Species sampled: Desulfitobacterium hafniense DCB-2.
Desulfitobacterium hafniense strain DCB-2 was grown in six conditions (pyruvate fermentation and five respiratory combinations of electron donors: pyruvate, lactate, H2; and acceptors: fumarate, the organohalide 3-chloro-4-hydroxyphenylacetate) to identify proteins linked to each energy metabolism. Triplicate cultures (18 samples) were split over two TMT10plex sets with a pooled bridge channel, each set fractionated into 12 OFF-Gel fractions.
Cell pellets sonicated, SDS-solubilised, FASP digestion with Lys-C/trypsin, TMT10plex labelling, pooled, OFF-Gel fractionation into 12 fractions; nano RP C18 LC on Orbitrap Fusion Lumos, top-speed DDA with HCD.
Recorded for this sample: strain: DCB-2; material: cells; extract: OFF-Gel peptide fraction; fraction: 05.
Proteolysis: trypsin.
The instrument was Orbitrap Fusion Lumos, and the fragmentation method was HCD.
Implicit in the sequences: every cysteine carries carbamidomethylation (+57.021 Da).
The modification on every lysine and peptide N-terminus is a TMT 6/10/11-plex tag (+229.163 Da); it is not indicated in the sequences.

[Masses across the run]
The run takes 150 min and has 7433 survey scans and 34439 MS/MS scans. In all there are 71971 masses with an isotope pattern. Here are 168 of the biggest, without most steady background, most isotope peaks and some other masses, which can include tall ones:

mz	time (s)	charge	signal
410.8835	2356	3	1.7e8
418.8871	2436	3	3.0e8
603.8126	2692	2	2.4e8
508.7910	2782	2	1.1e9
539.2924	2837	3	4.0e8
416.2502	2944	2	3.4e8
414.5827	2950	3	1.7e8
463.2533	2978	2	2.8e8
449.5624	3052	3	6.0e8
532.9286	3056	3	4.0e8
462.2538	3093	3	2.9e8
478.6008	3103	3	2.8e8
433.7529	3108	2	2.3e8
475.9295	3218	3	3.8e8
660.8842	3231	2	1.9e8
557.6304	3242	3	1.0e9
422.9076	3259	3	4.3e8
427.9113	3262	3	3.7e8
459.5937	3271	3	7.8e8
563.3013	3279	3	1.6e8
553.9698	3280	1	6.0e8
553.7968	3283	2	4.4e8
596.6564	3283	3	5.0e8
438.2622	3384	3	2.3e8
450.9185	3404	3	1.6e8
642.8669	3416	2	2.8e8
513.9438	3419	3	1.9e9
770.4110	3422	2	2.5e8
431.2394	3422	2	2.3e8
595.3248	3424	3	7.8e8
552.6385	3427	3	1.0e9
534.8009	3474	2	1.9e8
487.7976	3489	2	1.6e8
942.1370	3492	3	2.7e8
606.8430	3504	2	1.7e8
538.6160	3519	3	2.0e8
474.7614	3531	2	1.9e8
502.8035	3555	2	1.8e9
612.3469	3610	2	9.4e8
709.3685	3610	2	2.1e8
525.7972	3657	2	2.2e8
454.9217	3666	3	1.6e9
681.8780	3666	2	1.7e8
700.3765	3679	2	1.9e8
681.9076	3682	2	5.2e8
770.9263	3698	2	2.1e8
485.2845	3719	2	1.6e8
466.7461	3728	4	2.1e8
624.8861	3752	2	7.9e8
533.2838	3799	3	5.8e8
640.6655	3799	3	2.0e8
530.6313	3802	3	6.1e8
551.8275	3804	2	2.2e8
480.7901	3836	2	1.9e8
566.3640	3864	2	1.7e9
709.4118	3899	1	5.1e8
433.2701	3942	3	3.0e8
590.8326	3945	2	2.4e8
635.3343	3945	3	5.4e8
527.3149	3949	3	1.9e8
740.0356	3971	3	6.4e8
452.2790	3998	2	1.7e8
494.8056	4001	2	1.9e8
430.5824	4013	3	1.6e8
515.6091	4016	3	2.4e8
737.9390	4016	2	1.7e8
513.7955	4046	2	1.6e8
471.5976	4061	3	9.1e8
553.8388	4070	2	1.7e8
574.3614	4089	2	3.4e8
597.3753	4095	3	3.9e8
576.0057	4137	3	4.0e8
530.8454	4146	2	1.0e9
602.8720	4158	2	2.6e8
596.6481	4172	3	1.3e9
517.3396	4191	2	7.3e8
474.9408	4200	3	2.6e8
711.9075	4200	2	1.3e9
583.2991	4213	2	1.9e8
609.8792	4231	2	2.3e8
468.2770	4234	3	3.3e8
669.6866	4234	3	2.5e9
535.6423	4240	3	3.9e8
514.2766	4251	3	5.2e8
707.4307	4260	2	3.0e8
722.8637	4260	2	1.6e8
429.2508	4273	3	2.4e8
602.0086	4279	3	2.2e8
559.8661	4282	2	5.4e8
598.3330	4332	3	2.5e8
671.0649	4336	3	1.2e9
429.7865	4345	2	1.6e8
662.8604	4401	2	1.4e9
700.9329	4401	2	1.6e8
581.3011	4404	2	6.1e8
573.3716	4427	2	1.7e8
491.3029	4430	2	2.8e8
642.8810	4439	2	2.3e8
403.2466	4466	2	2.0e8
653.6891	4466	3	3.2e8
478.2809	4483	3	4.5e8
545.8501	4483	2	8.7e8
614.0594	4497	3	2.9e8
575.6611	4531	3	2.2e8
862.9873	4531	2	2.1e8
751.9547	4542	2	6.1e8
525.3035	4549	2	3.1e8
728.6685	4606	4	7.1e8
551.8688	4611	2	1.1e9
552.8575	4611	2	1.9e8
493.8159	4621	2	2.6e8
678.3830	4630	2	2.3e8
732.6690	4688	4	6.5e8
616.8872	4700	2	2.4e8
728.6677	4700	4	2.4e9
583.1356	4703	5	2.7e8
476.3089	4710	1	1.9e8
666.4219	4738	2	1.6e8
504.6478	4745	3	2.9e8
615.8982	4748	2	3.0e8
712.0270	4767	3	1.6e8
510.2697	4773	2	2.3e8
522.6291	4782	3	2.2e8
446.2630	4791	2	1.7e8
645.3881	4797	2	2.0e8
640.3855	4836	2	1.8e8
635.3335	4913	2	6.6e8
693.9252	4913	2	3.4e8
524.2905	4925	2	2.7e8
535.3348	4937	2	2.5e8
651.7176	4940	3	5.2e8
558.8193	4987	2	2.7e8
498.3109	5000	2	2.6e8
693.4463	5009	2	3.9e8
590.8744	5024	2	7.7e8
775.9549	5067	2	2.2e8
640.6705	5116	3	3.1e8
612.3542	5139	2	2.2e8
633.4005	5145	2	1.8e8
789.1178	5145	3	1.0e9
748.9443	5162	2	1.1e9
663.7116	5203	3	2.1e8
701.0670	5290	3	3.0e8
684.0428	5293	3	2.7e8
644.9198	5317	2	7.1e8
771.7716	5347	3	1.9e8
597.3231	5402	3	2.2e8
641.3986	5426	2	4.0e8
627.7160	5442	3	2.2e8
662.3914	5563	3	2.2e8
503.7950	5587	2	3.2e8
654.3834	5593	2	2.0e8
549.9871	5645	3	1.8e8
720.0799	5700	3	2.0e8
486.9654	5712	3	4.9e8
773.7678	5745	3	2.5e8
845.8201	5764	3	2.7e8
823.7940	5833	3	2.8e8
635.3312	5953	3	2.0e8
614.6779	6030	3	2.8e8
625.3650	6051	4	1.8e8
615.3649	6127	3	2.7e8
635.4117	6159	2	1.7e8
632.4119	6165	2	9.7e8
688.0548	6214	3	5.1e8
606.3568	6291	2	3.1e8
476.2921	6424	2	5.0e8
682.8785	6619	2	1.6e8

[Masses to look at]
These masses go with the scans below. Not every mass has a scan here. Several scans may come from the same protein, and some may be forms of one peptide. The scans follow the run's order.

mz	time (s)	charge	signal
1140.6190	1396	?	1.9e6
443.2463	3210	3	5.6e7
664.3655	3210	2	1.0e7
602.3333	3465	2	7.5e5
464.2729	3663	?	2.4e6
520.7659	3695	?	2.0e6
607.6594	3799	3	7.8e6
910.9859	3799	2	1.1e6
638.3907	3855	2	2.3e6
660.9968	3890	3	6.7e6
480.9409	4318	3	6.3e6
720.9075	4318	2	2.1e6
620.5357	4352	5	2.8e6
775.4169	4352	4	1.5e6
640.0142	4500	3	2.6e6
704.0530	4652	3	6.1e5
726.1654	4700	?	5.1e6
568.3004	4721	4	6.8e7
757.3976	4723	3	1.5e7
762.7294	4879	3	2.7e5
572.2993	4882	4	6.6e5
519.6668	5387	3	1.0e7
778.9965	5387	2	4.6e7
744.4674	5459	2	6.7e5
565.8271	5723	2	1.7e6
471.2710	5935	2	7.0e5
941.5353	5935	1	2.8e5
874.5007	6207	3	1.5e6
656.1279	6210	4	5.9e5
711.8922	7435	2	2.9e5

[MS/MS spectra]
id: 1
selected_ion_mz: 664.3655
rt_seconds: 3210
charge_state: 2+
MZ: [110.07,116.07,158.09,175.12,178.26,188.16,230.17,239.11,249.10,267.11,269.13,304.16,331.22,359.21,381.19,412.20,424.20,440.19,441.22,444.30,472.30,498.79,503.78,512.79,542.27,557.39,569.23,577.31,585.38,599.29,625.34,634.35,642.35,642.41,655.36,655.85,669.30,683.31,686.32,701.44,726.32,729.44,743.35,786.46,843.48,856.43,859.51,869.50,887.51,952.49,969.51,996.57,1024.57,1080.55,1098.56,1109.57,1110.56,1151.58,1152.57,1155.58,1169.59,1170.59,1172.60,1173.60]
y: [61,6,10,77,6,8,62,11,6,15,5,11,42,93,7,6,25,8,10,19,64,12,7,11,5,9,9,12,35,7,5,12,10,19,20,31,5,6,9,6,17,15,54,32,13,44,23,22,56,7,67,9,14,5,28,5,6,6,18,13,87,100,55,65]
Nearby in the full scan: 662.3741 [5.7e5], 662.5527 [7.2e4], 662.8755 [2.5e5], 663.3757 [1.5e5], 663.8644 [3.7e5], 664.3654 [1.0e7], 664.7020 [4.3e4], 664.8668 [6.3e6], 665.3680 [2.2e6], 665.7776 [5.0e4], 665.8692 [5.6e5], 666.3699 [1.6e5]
Peptide call: ELIGSGTHER (99%)
Source protein: Thioesterase superfamily protein (Dhaf_3066, B8G028)
Identified fragments: 359.21: b1 | 175.12: y1 | 969.51: y9 | 472.30: b2 | 230.17: intact tag | 110.07: H immonium | 887.51: b7 | 743.35: y7 | 856.43: y8 | 331.22: a1 | 585.38: b3 | 786.46: b6 | 655.85: p-NH3++ | 424.20: y3-NH3 | 859.51: a7 | 869.50: b7-H2O | 655.36: p-H2O++ | 444.30: a2 | 642.41: b4 | 726.32: y7-NH3 | 267.11: int HE | 729.44: b5 | 1024.57: b8 | 577.31: b9++ | 239.11: int TH | 304.16: y2 | 512.79: b8++ | 441.22: y3 | 158.09: y1-NH3 | 996.57: a8 | 686.32: y6 | 557.39: a3 | 952.49: y9-NH3 | 599.29: y5 | 503.78: b8-H2O++ | 701.44: a5 | 249.10: int HE-H2O | 542.27: y4 | 669.30: y6-NH3

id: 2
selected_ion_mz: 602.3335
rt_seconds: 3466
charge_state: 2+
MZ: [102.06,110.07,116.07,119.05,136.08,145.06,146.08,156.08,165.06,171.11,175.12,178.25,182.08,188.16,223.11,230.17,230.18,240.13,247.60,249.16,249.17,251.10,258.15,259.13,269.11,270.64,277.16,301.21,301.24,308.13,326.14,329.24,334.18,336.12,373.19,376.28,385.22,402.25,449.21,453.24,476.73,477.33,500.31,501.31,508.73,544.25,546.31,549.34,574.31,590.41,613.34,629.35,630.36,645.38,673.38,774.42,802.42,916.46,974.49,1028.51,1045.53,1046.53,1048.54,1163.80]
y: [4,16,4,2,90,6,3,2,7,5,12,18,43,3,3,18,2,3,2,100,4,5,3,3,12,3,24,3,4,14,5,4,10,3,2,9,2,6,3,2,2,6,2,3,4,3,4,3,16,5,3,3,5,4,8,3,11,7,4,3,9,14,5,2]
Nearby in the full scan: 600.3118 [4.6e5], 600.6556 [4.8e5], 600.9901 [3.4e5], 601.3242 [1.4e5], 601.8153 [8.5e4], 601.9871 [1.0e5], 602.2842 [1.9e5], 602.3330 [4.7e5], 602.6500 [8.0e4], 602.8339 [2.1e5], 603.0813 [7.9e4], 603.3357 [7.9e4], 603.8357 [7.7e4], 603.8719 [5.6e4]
Peptide call: GGTEVENLR (90%)
Source protein: Small ribosomal subunit protein uS3 (rpsC, B8G1X2)
Identified fragments: 230.17: intact tag | 574.31: b4 | 175.12: y1 | 802.42: b6 | 673.38: b5 | 916.46: b7 | 402.25: y3 | 630.36: y5 | 546.31: a4 | 645.38: a5 | 102.06: E immonium | 613.34: y5-NH3 | 774.42: a6 | 385.22: y3-NH3

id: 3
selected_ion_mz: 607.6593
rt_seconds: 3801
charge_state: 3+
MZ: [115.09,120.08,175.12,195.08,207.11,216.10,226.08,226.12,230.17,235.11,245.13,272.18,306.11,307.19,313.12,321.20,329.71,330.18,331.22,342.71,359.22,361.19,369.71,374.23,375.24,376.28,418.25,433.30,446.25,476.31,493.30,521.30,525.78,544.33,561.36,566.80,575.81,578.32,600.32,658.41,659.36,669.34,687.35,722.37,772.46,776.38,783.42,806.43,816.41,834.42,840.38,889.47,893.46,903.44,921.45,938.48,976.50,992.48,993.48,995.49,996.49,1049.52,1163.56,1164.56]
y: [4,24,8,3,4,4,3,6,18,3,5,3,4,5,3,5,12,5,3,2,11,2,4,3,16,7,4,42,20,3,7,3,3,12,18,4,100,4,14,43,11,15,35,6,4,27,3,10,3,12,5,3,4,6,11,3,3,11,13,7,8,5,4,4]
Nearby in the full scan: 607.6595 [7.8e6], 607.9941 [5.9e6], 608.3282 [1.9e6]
Peptide call: ESPGSFSQNPQGK (99%)
Source protein: Polysulphide reductase NrfD (Dhaf_1511, B8FP38)
Identified fragments: 658.41: y4 | 433.30: y2 | 687.35: b5 | 120.08: F immonium | 446.25: b2 | 561.36: y3 | 230.17: intact tag | 669.34: b5-H2O | 600.32: b4 | 834.42: b6 | 544.33: y3-NH3 | 329.71: y4++ | 659.36: a5 | 921.45: b7 | 359.22: b1 | 806.43: a6 | 376.28: y1 | 226.12: int PQ | 903.44: b7-H2O | 1049.52: b8 | 321.20: y4-NH3++ | 772.46: y5 | 216.10: int SQ | 1164.56: b9 13C | 418.25: a2 | 207.11: int SF-CO | 1163.56: b9 | 893.46: a7 | 331.22: a1 | 816.41: b6-H2O | 235.11: int SF
Likely interfering peptide: GSFGM[Oxidation]DISR, 2+, precursor 607.81. Ions: 175.12: y1 | 374.23: b2 | 375.24: y3 | 521.30: b3 | 578.32: b4 | 840.38: b6

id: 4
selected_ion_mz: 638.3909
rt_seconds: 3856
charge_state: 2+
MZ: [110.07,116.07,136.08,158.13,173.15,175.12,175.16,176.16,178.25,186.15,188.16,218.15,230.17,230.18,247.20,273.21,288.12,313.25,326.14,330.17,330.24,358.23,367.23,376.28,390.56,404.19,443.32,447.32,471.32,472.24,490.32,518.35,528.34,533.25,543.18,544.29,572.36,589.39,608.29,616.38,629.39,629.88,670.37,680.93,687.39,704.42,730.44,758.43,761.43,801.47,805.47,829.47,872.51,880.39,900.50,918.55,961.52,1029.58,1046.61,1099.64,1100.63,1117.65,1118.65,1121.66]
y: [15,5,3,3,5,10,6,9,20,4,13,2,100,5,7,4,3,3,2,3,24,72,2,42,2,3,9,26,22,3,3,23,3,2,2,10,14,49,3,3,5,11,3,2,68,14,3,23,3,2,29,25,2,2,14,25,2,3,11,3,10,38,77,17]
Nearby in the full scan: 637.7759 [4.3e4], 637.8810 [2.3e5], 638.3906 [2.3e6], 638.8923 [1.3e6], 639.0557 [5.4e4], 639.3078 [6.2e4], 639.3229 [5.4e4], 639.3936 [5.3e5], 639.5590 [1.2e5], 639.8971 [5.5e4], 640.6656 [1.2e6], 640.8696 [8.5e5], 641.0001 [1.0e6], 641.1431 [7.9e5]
Peptide call: QLTDAAAK (99%)
Source protein: Polysulphide reductase NrfD (Dhaf_1511, B8FP38)
Identified fragments: 230.17: intact tag | 358.23: b1 | 687.39: b4 | 589.39: y4 | 376.28: y1 | 805.47: y6 | 447.32: y2 | 829.47: b6 | 918.55: y7 | 330.24: a1 | 518.35: y3 | 758.43: b5 | 471.32: b2 | 900.50: b7 | 572.36: b3 | 704.42: y5 | 629.88: p-NH3++ | 443.32: a2 | 629.39: p-H2O++ | 730.44: a5 | 288.12: int TDA | 670.37: b4-NH3 | 330.17: int LTD | 872.51: a7 | 801.47: a6

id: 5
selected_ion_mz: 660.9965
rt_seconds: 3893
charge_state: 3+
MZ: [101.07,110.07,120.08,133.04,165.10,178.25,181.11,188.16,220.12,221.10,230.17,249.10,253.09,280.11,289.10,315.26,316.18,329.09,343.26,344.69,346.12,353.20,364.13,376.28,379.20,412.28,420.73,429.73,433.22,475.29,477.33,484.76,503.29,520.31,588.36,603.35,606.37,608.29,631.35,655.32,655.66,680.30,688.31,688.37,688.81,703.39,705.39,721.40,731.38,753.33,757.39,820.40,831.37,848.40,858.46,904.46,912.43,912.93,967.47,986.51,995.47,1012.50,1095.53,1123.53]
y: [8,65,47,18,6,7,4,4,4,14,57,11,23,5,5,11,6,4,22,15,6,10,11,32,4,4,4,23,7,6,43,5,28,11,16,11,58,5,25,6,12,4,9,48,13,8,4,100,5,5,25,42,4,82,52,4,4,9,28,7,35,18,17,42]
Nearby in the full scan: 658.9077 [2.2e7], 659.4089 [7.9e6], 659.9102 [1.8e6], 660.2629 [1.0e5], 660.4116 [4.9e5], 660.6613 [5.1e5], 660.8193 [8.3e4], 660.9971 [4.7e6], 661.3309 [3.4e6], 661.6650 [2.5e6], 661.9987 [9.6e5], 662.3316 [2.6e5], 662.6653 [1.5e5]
Peptide call: LCQGCFQHDETK (99%)
Source protein: Uncharacterized protein (Dhaf_4385, B8FVI8)
Identified fragments: 721.40: y4 | 848.40: b5 | 110.07: H immonium | 606.37: y3 | 230.17: intact tag | 858.46: y5 | 688.37: b4 | 120.08: F immonium | 477.33: y2 | 1123.53: b7 | 820.40: a5 | 995.47: b6 | 376.28: y1 | 967.47: a6 | 503.29: b2 | 631.35: b3 | 429.73: y5++ | 253.09: int HD | 343.26: b1 | 133.04: C(cam) immonium | 1095.53: a7 | 588.36: y3-H2O | 688.81: b9++ 13C | 655.66: p-NH3+++ 13C | 315.26: a1 | 603.35: a3 | 688.31: b9++ | 703.39: y4-H2O | 101.07: Q immonium | 986.51: y6 | 475.29: a2 | 655.32: p-NH3+++ | 346.12: int CQG | 484.76: y6-H2O++ | 289.10: int CQ | 420.73: y5-H2O++ | 831.37: b5-NH3

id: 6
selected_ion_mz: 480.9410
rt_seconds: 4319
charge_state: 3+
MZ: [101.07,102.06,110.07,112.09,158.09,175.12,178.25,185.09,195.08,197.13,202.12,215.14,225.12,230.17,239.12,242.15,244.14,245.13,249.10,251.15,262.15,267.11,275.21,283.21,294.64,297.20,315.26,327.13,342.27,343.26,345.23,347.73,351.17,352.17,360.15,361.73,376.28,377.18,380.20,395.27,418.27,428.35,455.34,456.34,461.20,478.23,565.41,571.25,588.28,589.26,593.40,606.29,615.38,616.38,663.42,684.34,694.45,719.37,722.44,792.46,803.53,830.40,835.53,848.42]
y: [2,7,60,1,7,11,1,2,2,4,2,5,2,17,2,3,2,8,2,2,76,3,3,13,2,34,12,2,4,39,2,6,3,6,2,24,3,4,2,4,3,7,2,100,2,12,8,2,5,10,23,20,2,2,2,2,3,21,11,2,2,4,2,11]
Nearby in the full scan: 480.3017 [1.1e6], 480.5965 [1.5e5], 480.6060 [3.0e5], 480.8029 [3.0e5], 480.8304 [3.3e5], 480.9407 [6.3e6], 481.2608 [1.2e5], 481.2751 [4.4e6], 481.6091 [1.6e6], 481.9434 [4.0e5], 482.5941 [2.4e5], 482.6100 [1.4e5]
Peptide call: ILHELQTDSR (99%)
Source protein: Transcriptional regulator, AsnC family (Dhaf_2206, B8FSM9)
Identified fragments: 456.34: b2 | 262.15: y2 | 110.07: H immonium | 343.26: b1 | 297.20: b3++ | 361.73: b4++ | 593.40: b3 | 719.37: y6 | 606.29: y5 | 230.17: intact tag | 478.23: y4 | 315.26: a1 | 848.42: y7 | 722.44: b4 | 175.12: y1 | 589.26: y5-NH3 | 245.13: y2-NH3 | 565.41: a3 | 102.06: E immonium | 158.09: y1-NH3 | 428.35: a2 | 588.28: y5-H2O | 377.18: y3 | 830.40: y7-H2O | 418.27: b5++ | 242.15: int LQ | 267.11: int HE | 694.45: a4 | 249.10: int HE-H2O | 360.15: y3-NH3 | 461.20: y4-NH3 | 101.07: Q immonium | 251.15: int LH | 244.14: y2-H2O | 380.20: int LHE | 835.53: b5 | 239.12: int HE-CO | 294.64: y5-H2O++ | 112.09: R-NH3 immonium

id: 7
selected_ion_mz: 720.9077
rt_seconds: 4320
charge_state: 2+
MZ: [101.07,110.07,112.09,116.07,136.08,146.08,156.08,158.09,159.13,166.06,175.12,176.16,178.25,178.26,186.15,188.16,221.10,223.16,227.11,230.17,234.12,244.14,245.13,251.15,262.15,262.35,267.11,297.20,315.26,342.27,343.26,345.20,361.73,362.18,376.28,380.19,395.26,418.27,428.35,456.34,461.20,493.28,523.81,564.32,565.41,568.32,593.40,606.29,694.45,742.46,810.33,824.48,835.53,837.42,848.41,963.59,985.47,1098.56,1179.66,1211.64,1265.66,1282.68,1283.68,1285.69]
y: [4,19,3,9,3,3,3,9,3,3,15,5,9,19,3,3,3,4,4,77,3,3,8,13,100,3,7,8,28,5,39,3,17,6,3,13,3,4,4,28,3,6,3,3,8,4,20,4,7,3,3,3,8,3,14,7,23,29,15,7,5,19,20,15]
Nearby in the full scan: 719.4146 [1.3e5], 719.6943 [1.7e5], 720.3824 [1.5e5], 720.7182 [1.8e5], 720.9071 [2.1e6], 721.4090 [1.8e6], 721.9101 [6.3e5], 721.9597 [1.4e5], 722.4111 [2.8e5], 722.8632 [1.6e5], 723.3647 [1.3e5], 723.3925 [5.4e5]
The same neutral mass as scan 6, in a different charge state and at about the same time. The peaks in common include scan 6's b2, b3, b5, b5++, y1, y2, y5 and y7.
Peptide call: ILHELQTDSR (99%)
Source protein: Transcriptional regulator, AsnC family (Dhaf_2206, B8FSM9)
Identified fragments: 262.15: y2 | 230.17: intact tag | 343.26: b1 | 1098.56: y9 | 315.26: a1 | 456.34: b2 | 985.47: y8 | 593.40: b3 | 110.07: H immonium | 175.12: y1 | 1179.66: b8 | 848.41: y7 | 380.19: int LHE | 251.15: int LH | 158.09: y1-NH3 | 565.41: a3 | 835.53: b5 | 245.13: y2-NH3 | 963.59: b6 | 267.11: int HE | 362.18: int LHE-H2O | 493.28: int LHEL | 418.27: b5++ | 223.16: int LH-CO | 101.07: Q immonium | 606.29: y5 | 428.35: a2 | 461.20: y4-NH3 | 523.81: b7-H2O++ | 244.14: y2-H2O | 112.09: R-NH3 immonium

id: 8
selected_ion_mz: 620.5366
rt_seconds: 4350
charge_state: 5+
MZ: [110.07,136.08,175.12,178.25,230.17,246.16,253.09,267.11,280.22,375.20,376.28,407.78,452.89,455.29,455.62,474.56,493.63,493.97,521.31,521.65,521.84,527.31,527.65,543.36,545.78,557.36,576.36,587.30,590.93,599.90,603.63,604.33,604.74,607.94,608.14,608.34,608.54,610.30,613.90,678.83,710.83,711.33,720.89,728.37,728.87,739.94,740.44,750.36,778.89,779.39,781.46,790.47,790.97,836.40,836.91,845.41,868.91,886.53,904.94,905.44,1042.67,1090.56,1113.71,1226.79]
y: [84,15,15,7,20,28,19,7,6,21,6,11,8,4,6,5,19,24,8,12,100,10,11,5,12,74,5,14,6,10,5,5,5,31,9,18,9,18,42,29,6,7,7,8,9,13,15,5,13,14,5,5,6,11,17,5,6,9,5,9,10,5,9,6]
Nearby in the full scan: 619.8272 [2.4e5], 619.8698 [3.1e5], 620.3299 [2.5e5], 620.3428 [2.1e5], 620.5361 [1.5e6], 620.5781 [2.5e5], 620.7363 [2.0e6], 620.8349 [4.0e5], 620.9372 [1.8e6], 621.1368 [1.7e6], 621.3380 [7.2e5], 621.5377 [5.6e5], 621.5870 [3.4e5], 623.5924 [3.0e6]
Peptide call: KLNLDAIHDTVHEM[Oxidation]CKDEAR (99%)
Source protein: Rubrerythrin (Dhaf_4567, B8FWS0)
Identified fragments: 521.84: b5++ | 110.07: H immonium | 557.36: b6++ | 613.90: b7++ | 678.83: y9-CH4SO++ | 246.16: y2 | 493.97: b9+++ 13C | 375.20: y3 | 230.17: intact tag | 493.63: b9+++ | 253.09: int HD | 175.12: y1 | 740.44: b9++ 13C | 739.94: b9++ | 527.65: b10+++ 13C | 407.78: b3++ | 1042.67: b5 | 527.31: b10+++ | 1113.71: b6 | 711.33: y9++ 13C | 267.11: int HE | 1226.79: b7 | 710.83: y9++ | 455.62: b8+++ 13C | 790.97: b10++ 13C | 781.46: b10-H2O++ | 1090.56: y7-CH4SO | 790.47: b10++ | 455.29: b8+++

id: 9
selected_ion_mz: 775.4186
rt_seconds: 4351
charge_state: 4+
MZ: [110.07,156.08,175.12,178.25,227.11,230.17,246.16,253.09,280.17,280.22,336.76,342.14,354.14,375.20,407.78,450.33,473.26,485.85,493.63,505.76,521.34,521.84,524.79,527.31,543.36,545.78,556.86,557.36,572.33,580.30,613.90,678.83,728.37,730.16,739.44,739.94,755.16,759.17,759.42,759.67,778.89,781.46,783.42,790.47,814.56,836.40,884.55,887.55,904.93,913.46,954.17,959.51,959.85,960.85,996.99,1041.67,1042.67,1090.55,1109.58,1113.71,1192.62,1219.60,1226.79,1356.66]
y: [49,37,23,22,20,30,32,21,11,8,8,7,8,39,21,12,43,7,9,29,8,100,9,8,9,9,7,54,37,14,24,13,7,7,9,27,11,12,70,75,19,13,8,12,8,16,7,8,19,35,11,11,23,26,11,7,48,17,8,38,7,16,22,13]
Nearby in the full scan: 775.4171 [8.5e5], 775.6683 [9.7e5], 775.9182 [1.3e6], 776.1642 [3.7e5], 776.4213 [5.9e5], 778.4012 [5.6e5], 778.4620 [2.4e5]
The same neutral mass as scan 8, in a different charge state and at about the same time. Shared peaks include scan 8's b7++, b9++, b9+++, b10++, b10+++, y1, y2 and y3.
Peptide call: KLNLDAIHDTVHEM[Oxidation]CKDEAR (90%)
Source protein: Rubrerythrin (Dhaf_4567, B8FWS0)
Identified fragments: 521.84: b5++ | 759.67: p-CH4SO++++ 13C | 759.42: p-CH4SO++++ | 557.36: b6++ | 110.07: H immonium | 1042.67: b5 | 375.20: y3 | 1113.71: b6 | 246.16: y2 | 230.17: intact tag | 739.94: b9++ | 613.90: b7++ | 175.12: y1 | 1226.79: b7 | 407.78: b3++ | 1090.55: y7-CH4SO | 1219.60: y8-CH4SO | 1356.66: y9-CH4SO | 781.46: b10-H2O++ | 790.47: b10++ | 493.63: b9+++ | 527.31: b10+++ | 354.14: int HDT | 814.56: b3

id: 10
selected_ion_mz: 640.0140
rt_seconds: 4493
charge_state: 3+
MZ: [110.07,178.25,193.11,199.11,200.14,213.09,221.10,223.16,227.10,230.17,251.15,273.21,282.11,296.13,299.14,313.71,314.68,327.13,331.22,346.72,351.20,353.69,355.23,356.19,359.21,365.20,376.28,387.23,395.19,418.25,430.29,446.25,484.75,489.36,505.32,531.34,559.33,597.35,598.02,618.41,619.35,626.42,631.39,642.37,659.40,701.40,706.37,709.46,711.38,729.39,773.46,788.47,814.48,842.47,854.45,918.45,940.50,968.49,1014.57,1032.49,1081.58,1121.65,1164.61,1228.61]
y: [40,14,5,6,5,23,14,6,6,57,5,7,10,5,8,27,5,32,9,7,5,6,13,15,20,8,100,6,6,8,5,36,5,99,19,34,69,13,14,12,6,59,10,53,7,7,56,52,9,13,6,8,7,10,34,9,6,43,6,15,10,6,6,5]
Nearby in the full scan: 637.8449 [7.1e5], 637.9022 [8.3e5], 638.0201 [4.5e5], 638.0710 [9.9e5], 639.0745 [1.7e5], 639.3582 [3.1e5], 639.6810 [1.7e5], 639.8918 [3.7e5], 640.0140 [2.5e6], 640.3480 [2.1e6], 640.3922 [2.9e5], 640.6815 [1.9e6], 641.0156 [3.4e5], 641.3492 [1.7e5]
Peptide call: ESIM[Oxidation]PDNIM[Oxidation]HLK (99%)
Source protein: ABC transporter ATP-binding protein (Dhaf_2604, B8FVC2)
Identified fragments: 376.28: y1 | 489.36: y2 | 559.33: b3 | 626.42: y3 | 230.17: intact tag | 706.37: b4 | 642.37: b4-CH4SO | 709.46: y4-CH4SO | 968.49: b7-CH4SO | 110.07: H immonium | 446.25: b2 | 854.45: b6-CH4SO | 531.34: a3 | 327.13: int PDN | 313.71: y3++ | 213.09: int PD | 359.21: b1 | 1032.49: b7 | 355.23: y4-CH4SO++ | 1081.58: b8-CH4SO | 331.22: a1 | 918.45: b6 | 418.25: a2 | 223.16: int HL-CO | 773.46: y4 | 387.23: y4++ | 251.15: int HL | 1228.61: b9-CH4SO

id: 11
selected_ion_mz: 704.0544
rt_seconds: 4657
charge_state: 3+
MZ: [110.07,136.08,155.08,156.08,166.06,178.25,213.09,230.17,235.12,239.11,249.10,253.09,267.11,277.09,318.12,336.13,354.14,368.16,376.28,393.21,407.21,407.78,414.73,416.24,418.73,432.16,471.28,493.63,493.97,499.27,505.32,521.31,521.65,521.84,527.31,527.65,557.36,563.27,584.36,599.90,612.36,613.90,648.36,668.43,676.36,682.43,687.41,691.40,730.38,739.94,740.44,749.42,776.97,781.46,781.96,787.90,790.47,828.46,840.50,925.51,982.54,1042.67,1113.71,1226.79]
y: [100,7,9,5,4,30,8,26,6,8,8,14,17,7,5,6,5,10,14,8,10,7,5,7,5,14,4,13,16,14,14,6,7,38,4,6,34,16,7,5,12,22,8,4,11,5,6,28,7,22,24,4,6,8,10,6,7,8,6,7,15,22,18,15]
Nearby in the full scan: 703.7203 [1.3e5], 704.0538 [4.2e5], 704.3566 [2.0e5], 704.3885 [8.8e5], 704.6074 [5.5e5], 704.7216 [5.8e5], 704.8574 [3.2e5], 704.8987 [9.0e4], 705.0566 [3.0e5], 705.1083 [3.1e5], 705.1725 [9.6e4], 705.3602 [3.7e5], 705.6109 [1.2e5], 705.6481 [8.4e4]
Compared with scan 9, this peptide measures about 988.50 Da lighter. Shared peaks include that scan's b5, b5++, b6, b6++, b7, b7++, b9++ and b10++.
Peptide call: KLNLDAIHDTVHEM[Oxidation] (95%)
Source protein: Rubrerythrin (Dhaf_4567, B8FWS0)
Identified fragments: 110.07: H immonium | 521.84: b5++ | 557.36: b6++ | 230.17: intact tag | 740.44: b9++ 13C | 613.90: b7++ | 739.94: b9++ | 1042.67: b5 | 1113.71: b6 | 267.11: int HE | 1226.79: b7 | 432.16: y3 | 253.09: int HD | 781.96: b10-H2O++ 13C | 368.16: y3-CH4SO | 239.11: int HE-CO | 249.10: int HE-H2O | 781.46: b10-H2O++ | 790.47: b10++ | 277.09: y2-H2O | 407.78: b3++ | 336.13: int HDT-H2O | 682.43: b8++ | 354.14: int HDT

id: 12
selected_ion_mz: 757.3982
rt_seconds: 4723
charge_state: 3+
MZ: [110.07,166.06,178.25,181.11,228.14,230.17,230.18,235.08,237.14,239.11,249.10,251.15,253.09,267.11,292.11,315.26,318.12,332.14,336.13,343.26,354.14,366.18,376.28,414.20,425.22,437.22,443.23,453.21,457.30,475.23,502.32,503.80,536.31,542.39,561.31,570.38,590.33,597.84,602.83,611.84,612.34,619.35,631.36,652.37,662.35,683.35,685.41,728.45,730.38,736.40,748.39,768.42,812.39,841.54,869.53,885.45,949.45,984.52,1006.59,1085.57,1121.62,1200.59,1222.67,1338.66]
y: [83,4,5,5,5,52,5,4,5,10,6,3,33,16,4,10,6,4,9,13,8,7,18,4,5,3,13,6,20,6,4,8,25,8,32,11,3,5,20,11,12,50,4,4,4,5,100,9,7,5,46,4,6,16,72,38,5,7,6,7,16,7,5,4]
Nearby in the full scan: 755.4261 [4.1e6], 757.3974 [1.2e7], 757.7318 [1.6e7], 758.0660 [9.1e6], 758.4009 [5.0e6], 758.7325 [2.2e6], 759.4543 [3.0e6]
Peptide call: LNLDAIHDTVHEM[Oxidation]CK (99%)
Source protein: Rubrerythrin (Dhaf_4567, B8FWS0)
Identified fragments: 685.41: b4 | 110.07: H immonium | 869.53: b6 | 230.17: intact tag | 619.35: y3-CH4SO | 748.39: y4-CH4SO | 885.45: y5-CH4SO | 253.09: int HD | 561.31: b8++ | 536.31: y2 | 457.30: b2 | 602.83: b9-H2O++ | 376.28: y1 | 841.54: a6 | 267.11: int HE | 1121.62: b8 | 343.26: b1 | 443.23: y5-CH4SO++ | 612.34: b9++ 13C | 611.84: b9++ | 570.38: b3 | 315.26: a1 | 239.11: int HE-CO | 336.13: int HDT-H2O | 503.80: b7++ | 542.39: a3 | 354.14: int HDT | 366.18: int IHD | 984.52: y6-CH4SO | 1085.57: y7-CH4SO | 1200.59: y8-CH4SO | 812.39: y4 | 1006.59: b7 | 475.23: y5++ | 249.10: int HE-H2O | 453.21: int HDTV | 949.45: y5 | 683.35: y3 | 1222.67: b9 | 228.14: int NL | 237.14: int VH | 414.20: int NLDA | 652.37: b10-H2O++ | 251.15: int IH | 437.22: int DAIH

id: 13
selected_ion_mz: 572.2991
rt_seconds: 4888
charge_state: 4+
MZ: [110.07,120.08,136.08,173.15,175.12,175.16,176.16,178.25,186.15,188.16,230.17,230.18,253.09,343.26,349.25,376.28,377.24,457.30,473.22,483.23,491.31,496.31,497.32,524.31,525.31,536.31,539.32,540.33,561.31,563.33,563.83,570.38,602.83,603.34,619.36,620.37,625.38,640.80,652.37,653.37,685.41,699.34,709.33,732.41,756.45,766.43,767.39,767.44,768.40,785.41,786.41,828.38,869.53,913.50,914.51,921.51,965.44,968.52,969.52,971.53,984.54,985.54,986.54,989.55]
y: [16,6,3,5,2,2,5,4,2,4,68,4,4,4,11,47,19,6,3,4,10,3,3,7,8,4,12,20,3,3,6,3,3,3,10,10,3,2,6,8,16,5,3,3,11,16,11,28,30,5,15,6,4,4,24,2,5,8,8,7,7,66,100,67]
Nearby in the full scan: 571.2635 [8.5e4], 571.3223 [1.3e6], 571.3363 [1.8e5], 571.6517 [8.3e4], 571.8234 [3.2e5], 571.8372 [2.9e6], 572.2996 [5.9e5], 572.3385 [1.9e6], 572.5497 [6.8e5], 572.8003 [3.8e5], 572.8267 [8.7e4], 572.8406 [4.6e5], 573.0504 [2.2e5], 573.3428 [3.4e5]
Against scan 12, this peptide measures about 15.99 Da heavier. Shared peaks include that scan's b1, b2, b3, b4, b6, b8++, y1 and y2. Shifted by that mass, divided by the ion's charge: that scan's y3 to 699.34, y4 to 828.38, y5 to 965.44, y5++ to 483.23.
Peptide call: LNLDAIHDTVHEM[Dioxidation]CK (90%)
Source protein: Rubrerythrin (Dhaf_4567, B8FWS0)
Identified fragments: 230.17: intact tag | 376.28: y1 | 685.41: b4 | 110.07: H immonium | 756.45: b5 | 457.30: b2 | 828.38: y4 | 652.37: b10-H2O++ | 965.44: y5 | 699.34: y3 | 869.53: b6 | 483.23: y5++ | 343.26: b1 | 536.31: y2 | 561.31: b8++ | 709.33: y9++ | 570.38: b3 | 603.34: b9-H2O++ 13C | 473.22: y9+++ | 602.83: b9-H2O++ | 640.80: y8++

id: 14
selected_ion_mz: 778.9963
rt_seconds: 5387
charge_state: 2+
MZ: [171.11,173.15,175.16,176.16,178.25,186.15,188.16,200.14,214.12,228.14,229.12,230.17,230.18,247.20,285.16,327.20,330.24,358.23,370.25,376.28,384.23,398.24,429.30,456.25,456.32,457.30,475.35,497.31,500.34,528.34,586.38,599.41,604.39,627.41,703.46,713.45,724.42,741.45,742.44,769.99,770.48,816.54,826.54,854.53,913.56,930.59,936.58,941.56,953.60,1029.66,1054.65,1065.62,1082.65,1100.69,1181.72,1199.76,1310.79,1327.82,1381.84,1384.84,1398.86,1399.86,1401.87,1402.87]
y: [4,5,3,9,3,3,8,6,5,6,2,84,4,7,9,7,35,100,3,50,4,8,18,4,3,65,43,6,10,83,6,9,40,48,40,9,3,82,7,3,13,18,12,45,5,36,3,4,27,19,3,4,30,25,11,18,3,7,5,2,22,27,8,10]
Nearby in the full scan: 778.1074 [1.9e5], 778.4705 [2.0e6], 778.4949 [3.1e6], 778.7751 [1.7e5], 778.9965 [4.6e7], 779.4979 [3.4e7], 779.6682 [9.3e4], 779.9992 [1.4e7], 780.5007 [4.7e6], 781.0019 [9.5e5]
Peptide call: QVAVNIVEVK (99%)
Source protein: Small ribosomal subunit protein uS3 (rpsC, B8G1X2)
Identified fragments: 358.23: b1 | 230.17: intact tag | 528.34: b3 | 741.45: b5 | 457.30: b2 | 376.28: y1 | 627.41: b4 | 854.53: b6 | 475.35: y2 | 604.39: y3 | 703.46: y4 | 930.59: y6 | 330.24: a1 | 1082.65: b8 | 953.60: b7 | 1100.69: y8 | 1029.66: y7 | 429.30: a2 | 1199.76: y9 | 816.54: y5 | 770.48: p-NH3++ | 826.54: a6 | 1181.72: b9 | 500.34: a3 | 713.45: a5 | 599.41: a4 | 285.16: int AVN | 398.24: int AVNI | 327.20: int VNI | 586.38: y3-H2O | 228.14: int NI | 200.14: int NI-CO | 214.12: int VN | 913.56: y6-NH3 | 384.23: int VAVN | 1065.62: b8-NH3 | 456.25: int NIVE | 171.11: int VA | 724.42: b5-NH3 | 1054.65: a8 | 936.58: b7-NH3 | 769.99: p-H2O++ | 229.12: int VE

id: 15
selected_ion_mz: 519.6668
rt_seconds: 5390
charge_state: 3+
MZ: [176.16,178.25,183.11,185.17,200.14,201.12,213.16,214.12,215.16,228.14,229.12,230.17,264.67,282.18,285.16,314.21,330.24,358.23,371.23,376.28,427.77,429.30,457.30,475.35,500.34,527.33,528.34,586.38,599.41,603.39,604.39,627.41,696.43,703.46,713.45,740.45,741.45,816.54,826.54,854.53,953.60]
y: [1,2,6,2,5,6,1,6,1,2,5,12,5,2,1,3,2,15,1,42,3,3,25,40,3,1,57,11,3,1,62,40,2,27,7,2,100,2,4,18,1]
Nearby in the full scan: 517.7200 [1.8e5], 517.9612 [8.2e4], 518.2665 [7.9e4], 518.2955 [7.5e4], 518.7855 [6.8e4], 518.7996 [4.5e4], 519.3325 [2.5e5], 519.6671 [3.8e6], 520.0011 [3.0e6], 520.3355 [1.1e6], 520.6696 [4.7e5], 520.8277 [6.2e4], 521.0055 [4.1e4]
Same neutral mass as scan 14, in a different charge state and at about the same time. The peaks in common include scan 14's b5, b6, b7, y1, y2, y3, y4 and y5.
Peptide call: QVAVNIVEVK (99%)
Source protein: Small ribosomal subunit protein uS3 (rpsC, B8G1X2)
Identified fragments: 741.45: b5 | 604.39: y3 | 528.34: b3 | 376.28: y1 | 627.41: b4 | 475.35: y2 | 703.46: y4 | 457.30: b2 | 854.53: b6 | 358.23: b1 | 230.17: intact tag | 586.38: y3-H2O | 713.45: a5 | 201.12: int VE-CO | 214.12: int VN | 200.14: int NI-CO | 229.12: int VE | 826.54: a6 | 599.41: a4 | 429.30: a2 | 500.34: a3 | 330.24: a1 | 185.17: int IV-CO | 816.54: y5 | 228.14: int NI | 953.60: b7 | 285.16: int AVN | 213.16: int IV

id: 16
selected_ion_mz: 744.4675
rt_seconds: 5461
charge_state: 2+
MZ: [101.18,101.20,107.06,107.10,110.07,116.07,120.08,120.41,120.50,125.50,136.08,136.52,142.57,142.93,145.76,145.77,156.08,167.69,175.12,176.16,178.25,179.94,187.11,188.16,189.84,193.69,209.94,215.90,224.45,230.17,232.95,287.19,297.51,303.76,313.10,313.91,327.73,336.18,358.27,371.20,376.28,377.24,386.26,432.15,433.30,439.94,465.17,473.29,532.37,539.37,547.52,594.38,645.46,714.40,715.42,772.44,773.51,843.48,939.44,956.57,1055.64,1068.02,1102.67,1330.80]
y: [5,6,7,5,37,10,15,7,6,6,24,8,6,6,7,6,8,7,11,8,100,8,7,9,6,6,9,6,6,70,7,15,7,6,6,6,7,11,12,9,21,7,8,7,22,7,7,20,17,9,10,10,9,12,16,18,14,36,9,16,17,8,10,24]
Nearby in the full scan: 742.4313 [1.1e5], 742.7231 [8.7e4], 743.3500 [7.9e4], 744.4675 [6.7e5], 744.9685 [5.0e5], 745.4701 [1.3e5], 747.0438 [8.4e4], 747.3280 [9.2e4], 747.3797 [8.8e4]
Peptide call: GVSLEGAIVGK (99%)
Source protein: 1-(5-phosphoribosyl)-5-[(5-phosphoribosylamino)methylideneamino] imidazole-4-carboxamide isomerase (hisA, B8FP23)
Identified fragments: 230.17: intact tag | 843.48: b7 | 433.30: y2 | 376.28: y1 | 473.29: b3 | 772.44: b6 | 1055.64: b9 | 532.37: y3 | 956.57: b8 | 715.42: b5 | 287.19: b1 | 773.51: y6 | 358.27: a2 | 1102.67: y9 | 645.46: y4 | 386.26: b2

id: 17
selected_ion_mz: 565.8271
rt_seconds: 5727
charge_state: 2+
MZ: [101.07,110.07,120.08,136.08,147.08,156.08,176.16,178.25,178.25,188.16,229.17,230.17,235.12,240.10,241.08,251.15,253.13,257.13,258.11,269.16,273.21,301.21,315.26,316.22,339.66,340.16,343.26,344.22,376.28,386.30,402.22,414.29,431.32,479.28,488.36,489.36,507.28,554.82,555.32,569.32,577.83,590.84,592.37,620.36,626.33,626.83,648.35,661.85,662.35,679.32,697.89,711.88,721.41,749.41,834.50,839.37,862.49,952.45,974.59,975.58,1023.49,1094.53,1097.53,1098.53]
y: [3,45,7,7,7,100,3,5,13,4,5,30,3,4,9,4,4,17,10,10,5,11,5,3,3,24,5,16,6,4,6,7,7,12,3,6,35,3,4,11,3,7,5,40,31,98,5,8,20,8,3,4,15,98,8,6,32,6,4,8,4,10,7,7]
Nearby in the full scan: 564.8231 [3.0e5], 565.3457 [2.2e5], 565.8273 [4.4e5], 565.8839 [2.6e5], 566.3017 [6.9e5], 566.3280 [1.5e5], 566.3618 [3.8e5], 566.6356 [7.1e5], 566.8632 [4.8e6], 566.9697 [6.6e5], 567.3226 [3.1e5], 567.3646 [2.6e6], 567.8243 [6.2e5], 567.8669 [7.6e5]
Peptide call: NYLELLH (98%)
Source protein: Small ribosomal subunit protein uS3 (rpsC, B8G1X2)
Identified fragments: 156.08: y1 | 749.41: b4 | 110.07: H immonium | 620.36: b3 | 507.28: b2 | 862.49: b5 | 230.17: intact tag | 344.22: b1 | 721.41: a4 | 479.28: a2 | 269.16: y2 | 975.58: b6 | 834.50: a5 | 136.08: Y immonium | 592.37: a3 | 251.15: y2-H2O | 316.22: a1

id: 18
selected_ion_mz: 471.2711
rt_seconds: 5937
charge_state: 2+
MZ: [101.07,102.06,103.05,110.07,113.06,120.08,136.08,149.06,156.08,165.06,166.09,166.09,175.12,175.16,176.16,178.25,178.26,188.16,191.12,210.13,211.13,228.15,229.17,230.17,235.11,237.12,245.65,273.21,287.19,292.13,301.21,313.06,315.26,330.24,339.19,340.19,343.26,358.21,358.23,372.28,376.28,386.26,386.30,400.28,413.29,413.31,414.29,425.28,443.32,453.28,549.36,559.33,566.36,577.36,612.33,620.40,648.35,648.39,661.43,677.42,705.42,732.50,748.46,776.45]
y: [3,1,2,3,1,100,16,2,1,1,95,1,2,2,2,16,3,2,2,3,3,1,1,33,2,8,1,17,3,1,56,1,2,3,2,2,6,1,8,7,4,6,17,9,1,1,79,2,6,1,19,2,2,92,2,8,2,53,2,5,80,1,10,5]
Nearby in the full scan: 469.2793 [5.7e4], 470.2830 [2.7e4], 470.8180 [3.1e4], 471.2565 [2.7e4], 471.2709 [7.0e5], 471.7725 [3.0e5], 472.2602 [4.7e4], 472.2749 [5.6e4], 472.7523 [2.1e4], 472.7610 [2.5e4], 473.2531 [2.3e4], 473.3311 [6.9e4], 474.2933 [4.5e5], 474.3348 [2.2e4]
Peptide call: ALYAGAF (95%)
Source protein: 1-(5-phosphoribosyl)-5-[(5-phosphoribosylamino)methylideneamino] imidazole-4-carboxamide isomerase (hisA, B8FP23)
Identified fragments: 120.08: F immonium | 166.09: y1 | 577.36: b3 | 705.42: b5 | 414.29: b2 | 301.21: b1 | 648.39: b4 | 230.17: intact tag | 549.36: a3 | 273.21: a1 | 386.30: a2 | 136.08: Y immonium | 748.46: a6 | 620.40: a4 | 237.12: y2 | 776.45: b6 | 677.42: a5 | 235.11: int YA | 292.13: int YAG

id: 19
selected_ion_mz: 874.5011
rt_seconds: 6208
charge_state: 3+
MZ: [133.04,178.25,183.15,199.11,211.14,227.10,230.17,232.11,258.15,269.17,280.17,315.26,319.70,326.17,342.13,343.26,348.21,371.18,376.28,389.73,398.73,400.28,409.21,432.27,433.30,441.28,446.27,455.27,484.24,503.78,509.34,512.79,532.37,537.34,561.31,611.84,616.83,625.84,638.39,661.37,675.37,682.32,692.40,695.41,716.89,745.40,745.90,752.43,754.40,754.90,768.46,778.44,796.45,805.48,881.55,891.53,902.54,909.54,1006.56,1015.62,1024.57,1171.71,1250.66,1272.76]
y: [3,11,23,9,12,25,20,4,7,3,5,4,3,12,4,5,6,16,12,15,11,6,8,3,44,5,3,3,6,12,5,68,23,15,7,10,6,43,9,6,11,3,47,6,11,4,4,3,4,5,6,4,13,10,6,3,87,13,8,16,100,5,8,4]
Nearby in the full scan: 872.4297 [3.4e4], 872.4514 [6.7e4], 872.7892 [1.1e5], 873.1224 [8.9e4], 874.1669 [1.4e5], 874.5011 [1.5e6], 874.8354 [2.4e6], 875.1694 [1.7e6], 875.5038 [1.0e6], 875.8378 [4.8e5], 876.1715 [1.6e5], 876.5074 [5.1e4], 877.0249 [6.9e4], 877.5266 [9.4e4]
Peptide call: IGHTGTLDPEVTGVLPICVGK (99%)
Source protein: tRNA pseudouridine synthase B (truB, B8FR03)
Identified fragments: 1024.57: b8 | 902.54: y6 | 512.79: b8++ | 692.40: y4 | 433.30: y2 | 625.84: b10++ | 227.10: int PE | 532.37: y3 | 183.15: int LP-CO | 230.17: intact tag | 371.18: int PIC | 1015.62: y7 | 389.73: b6-H2O++ | 537.34: b3 | 909.54: b7 | 796.45: b6 | 376.28: y1 | 503.78: b8-H2O++ | 326.17: int LDP | 211.14: int LP | 716.89: b12-H2O++ | 398.73: b6++ | 675.37: b11++ | 805.48: y5 | 199.11: int PE-CO | 638.39: b4 | 1250.66: b10 | 1006.56: b8-H2O | 258.15: int VTG | 561.31: b9++ | 484.24: int PEVTG | 400.28: b2 | 616.83: b10-H2O++ | 348.21: b5++ | 695.41: b5 | 768.46: a6 | 881.55: a7 | 509.34: a3 | 343.26: b1 | 1171.71: y9 | 754.90: b13++ 13C | 745.90: b13-H2O++ 13C | 745.40: b13-H2O++ | 754.40: b13++ | 315.26: a1 | 1272.76: y10 | 342.13: int DPE | 778.44: b6-H2O | 446.27: b7-H2O++ | 891.53: b7-H2O | 269.17: b3++ | 455.27: b7++ | 133.04: C(cam) immonium | 319.70: b4++

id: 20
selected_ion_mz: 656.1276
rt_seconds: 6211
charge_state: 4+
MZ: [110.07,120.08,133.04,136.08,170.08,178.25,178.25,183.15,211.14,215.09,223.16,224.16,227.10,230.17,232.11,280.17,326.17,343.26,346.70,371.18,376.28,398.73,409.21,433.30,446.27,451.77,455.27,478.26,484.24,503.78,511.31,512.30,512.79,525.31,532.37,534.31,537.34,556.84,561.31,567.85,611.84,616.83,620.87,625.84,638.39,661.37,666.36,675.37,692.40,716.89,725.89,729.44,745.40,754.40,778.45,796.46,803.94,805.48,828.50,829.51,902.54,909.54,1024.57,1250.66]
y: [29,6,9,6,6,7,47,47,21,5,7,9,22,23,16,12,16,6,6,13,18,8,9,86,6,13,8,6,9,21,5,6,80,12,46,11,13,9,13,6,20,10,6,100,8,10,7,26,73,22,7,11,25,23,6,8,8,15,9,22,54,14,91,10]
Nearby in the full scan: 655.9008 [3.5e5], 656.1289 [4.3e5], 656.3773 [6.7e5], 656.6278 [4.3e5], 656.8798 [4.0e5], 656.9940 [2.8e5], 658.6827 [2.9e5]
Same neutral mass as scan 19, at another charge and at about the same time. Shared peaks include that scan's b11++, b13++, y1, y2, y3, y4, y5 and y6.
Peptide call: IGHTGTLDPEVTGVLPICVGK (99%)
Source protein: tRNA pseudouridine synthase B (truB, B8FR03)
Identified fragments: 625.84: b10++ | 1024.57: b8 | 433.30: y2 | 512.79: b8++ | 692.40: y4 | 902.54: y6 | 183.15: int LP-CO | 532.37: y3 | 110.07: H immonium | 675.37: b11++ | 745.40: b13-H2O++ | 230.17: intact tag | 754.40: b13++ | 716.89: b12-H2O++ | 227.10: int PE | 503.78: b8-H2O++ | 211.14: int LP | 376.28: y1 | 326.17: int LDP | 805.48: y5 | 909.54: b7 | 371.18: int PIC | 451.77: y6++ | 561.31: b9++ | 537.34: b3 | 616.83: b10-H2O++ | 1250.66: b10 | 484.24: int PEVTG | 133.04: C(cam) immonium | 803.94: b14++ | 796.46: b6 | 398.73: b6++ | 638.39: b4 | 455.27: b7++ | 666.36: b11-H2O++ | 725.89: b12++ | 446.27: b7-H2O++ | 343.26: b1 | 778.45: b6-H2O | 346.70: y4++

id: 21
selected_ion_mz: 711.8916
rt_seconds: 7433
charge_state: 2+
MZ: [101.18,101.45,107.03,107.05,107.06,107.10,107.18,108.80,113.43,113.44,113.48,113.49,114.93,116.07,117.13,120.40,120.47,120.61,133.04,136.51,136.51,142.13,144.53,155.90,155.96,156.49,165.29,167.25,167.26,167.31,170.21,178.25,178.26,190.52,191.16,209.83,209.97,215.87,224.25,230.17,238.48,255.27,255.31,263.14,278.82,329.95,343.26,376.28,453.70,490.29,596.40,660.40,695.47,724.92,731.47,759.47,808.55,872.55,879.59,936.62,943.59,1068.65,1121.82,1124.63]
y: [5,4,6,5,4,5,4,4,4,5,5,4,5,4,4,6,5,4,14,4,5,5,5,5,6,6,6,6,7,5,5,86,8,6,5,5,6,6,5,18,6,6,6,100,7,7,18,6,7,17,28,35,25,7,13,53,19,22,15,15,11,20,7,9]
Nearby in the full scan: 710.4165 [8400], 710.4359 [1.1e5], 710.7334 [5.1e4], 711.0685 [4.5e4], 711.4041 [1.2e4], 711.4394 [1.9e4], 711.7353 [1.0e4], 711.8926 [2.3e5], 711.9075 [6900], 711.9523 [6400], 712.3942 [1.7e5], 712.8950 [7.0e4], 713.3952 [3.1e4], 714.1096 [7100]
Peptide call: LM[Oxidation]LGVLAGCPF (99%)
Source protein: 3-phosphoshikimate 1-carboxyvinyltransferase (aroA, B8G2R0)
Identified fragments: 263.14: y2 | 759.47: b5 | 660.40: b4 | 596.40: b4-CH4SO | 695.47: b5-CH4SO | 872.55: b6 | 808.55: b6-CH4SO | 230.17: intact tag | 343.26: b1 | 490.29: b2 | 936.62: b8-CH4SO | 879.59: b7-CH4SO | 133.04: C(cam) immonium | 731.47: a5 | 943.59: b7

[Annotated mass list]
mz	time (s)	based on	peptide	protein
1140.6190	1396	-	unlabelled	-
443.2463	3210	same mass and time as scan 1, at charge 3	ELIGSGTHER	Thioesterase superfamily protein (B8G028)
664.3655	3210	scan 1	ELIGSGTHER	Thioesterase superfamily protein (B8G028)
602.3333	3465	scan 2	GGTEVENLR	rpsC
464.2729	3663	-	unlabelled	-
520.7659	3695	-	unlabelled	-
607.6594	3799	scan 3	ESPGSFSQNPQGK	Polysulphide reductase NrfD (B8FP38)
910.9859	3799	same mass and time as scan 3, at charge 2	ESPGSFSQNPQGK	Polysulphide reductase NrfD (B8FP38)
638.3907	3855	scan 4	QLTDAAAK	Polysulphide reductase NrfD (B8FP38)
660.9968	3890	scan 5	LCQGCFQHDETK	Uncharacterized protein (B8FVI8)
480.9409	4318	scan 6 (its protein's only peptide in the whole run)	ILHELQTDSR	Transcriptional regulator, AsnC family (B8FSM9) (rests on one peptide)
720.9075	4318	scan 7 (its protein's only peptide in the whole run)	ILHELQTDSR	Transcriptional regulator, AsnC family (B8FSM9) (rests on one peptide)
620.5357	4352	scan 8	KLNLDAIHDTVHEM[Oxidation]CKDEAR	Rubrerythrin (B8FWS0)
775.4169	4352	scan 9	KLNLDAIHDTVHEM[Oxidation]CKDEAR	Rubrerythrin (B8FWS0)
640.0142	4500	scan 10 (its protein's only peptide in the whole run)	ESIM[Oxidation]PDNIM[Oxidation]HLK	ABC transporter ATP-binding protein (B8FVC2) (rests on one peptide)
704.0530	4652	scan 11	KLNLDAIHDTVHEM[Oxidation]	Rubrerythrin (B8FWS0)
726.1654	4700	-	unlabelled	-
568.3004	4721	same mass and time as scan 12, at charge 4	LNLDAIHDTVHEM[Oxidation]CK	Rubrerythrin (B8FWS0)
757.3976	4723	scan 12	LNLDAIHDTVHEM[Oxidation]CK	Rubrerythrin (B8FWS0)
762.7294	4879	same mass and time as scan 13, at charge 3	LNLDAIHDTVHEM[Dioxidation]CK	Rubrerythrin (B8FWS0)
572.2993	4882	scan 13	LNLDAIHDTVHEM[Dioxidation]CK	Rubrerythrin (B8FWS0)
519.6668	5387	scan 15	QVAVNIVEVK	rpsC
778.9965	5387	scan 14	QVAVNIVEVK	rpsC
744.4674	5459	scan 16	GVSLEGAIVGK	hisA
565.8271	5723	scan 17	NYLELLH	rpsC
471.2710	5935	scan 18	ALYAGAF	hisA
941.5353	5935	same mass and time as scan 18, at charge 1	ALYAGAF	hisA
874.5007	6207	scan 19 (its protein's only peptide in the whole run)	IGHTGTLDPEVTGVLPICVGK	truB (rests on one peptide)
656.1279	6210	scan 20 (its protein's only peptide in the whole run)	IGHTGTLDPEVTGVLPICVGK	truB (rests on one peptide)
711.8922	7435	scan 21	LM[Oxidation]LGVLAGCPF	aroA

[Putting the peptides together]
- Scans 2, 14, 15 and 17: 3 peptides of Small ribosomal subunit protein uS3 (rpsC, B8G1X2). These scans cover residues 27-33, 79-87 and 97-106 of its 219 residues.
- Scans 3 and 4: 2 peptides of Polysulphide reductase NrfD (Dhaf_1511, B8FP38). These scans cover residues 214-226 and 333-340 of its 382 residues.
- Scans 8, 9, 11, 12 and 13: 3 peptides of Rubrerythrin (Dhaf_4567, B8FWS0). These scans cover residues 148-167 of its 181 residues.
- Scans 16 and 18: 2 peptides of 1-(5-phosphoribosyl)-5-[(5-phosphoribosylamino)methylideneamino] imidazole-4-carboxamide isomerase (hisA, B8FP23). These scans cover residues 217-234 of its 250 residues.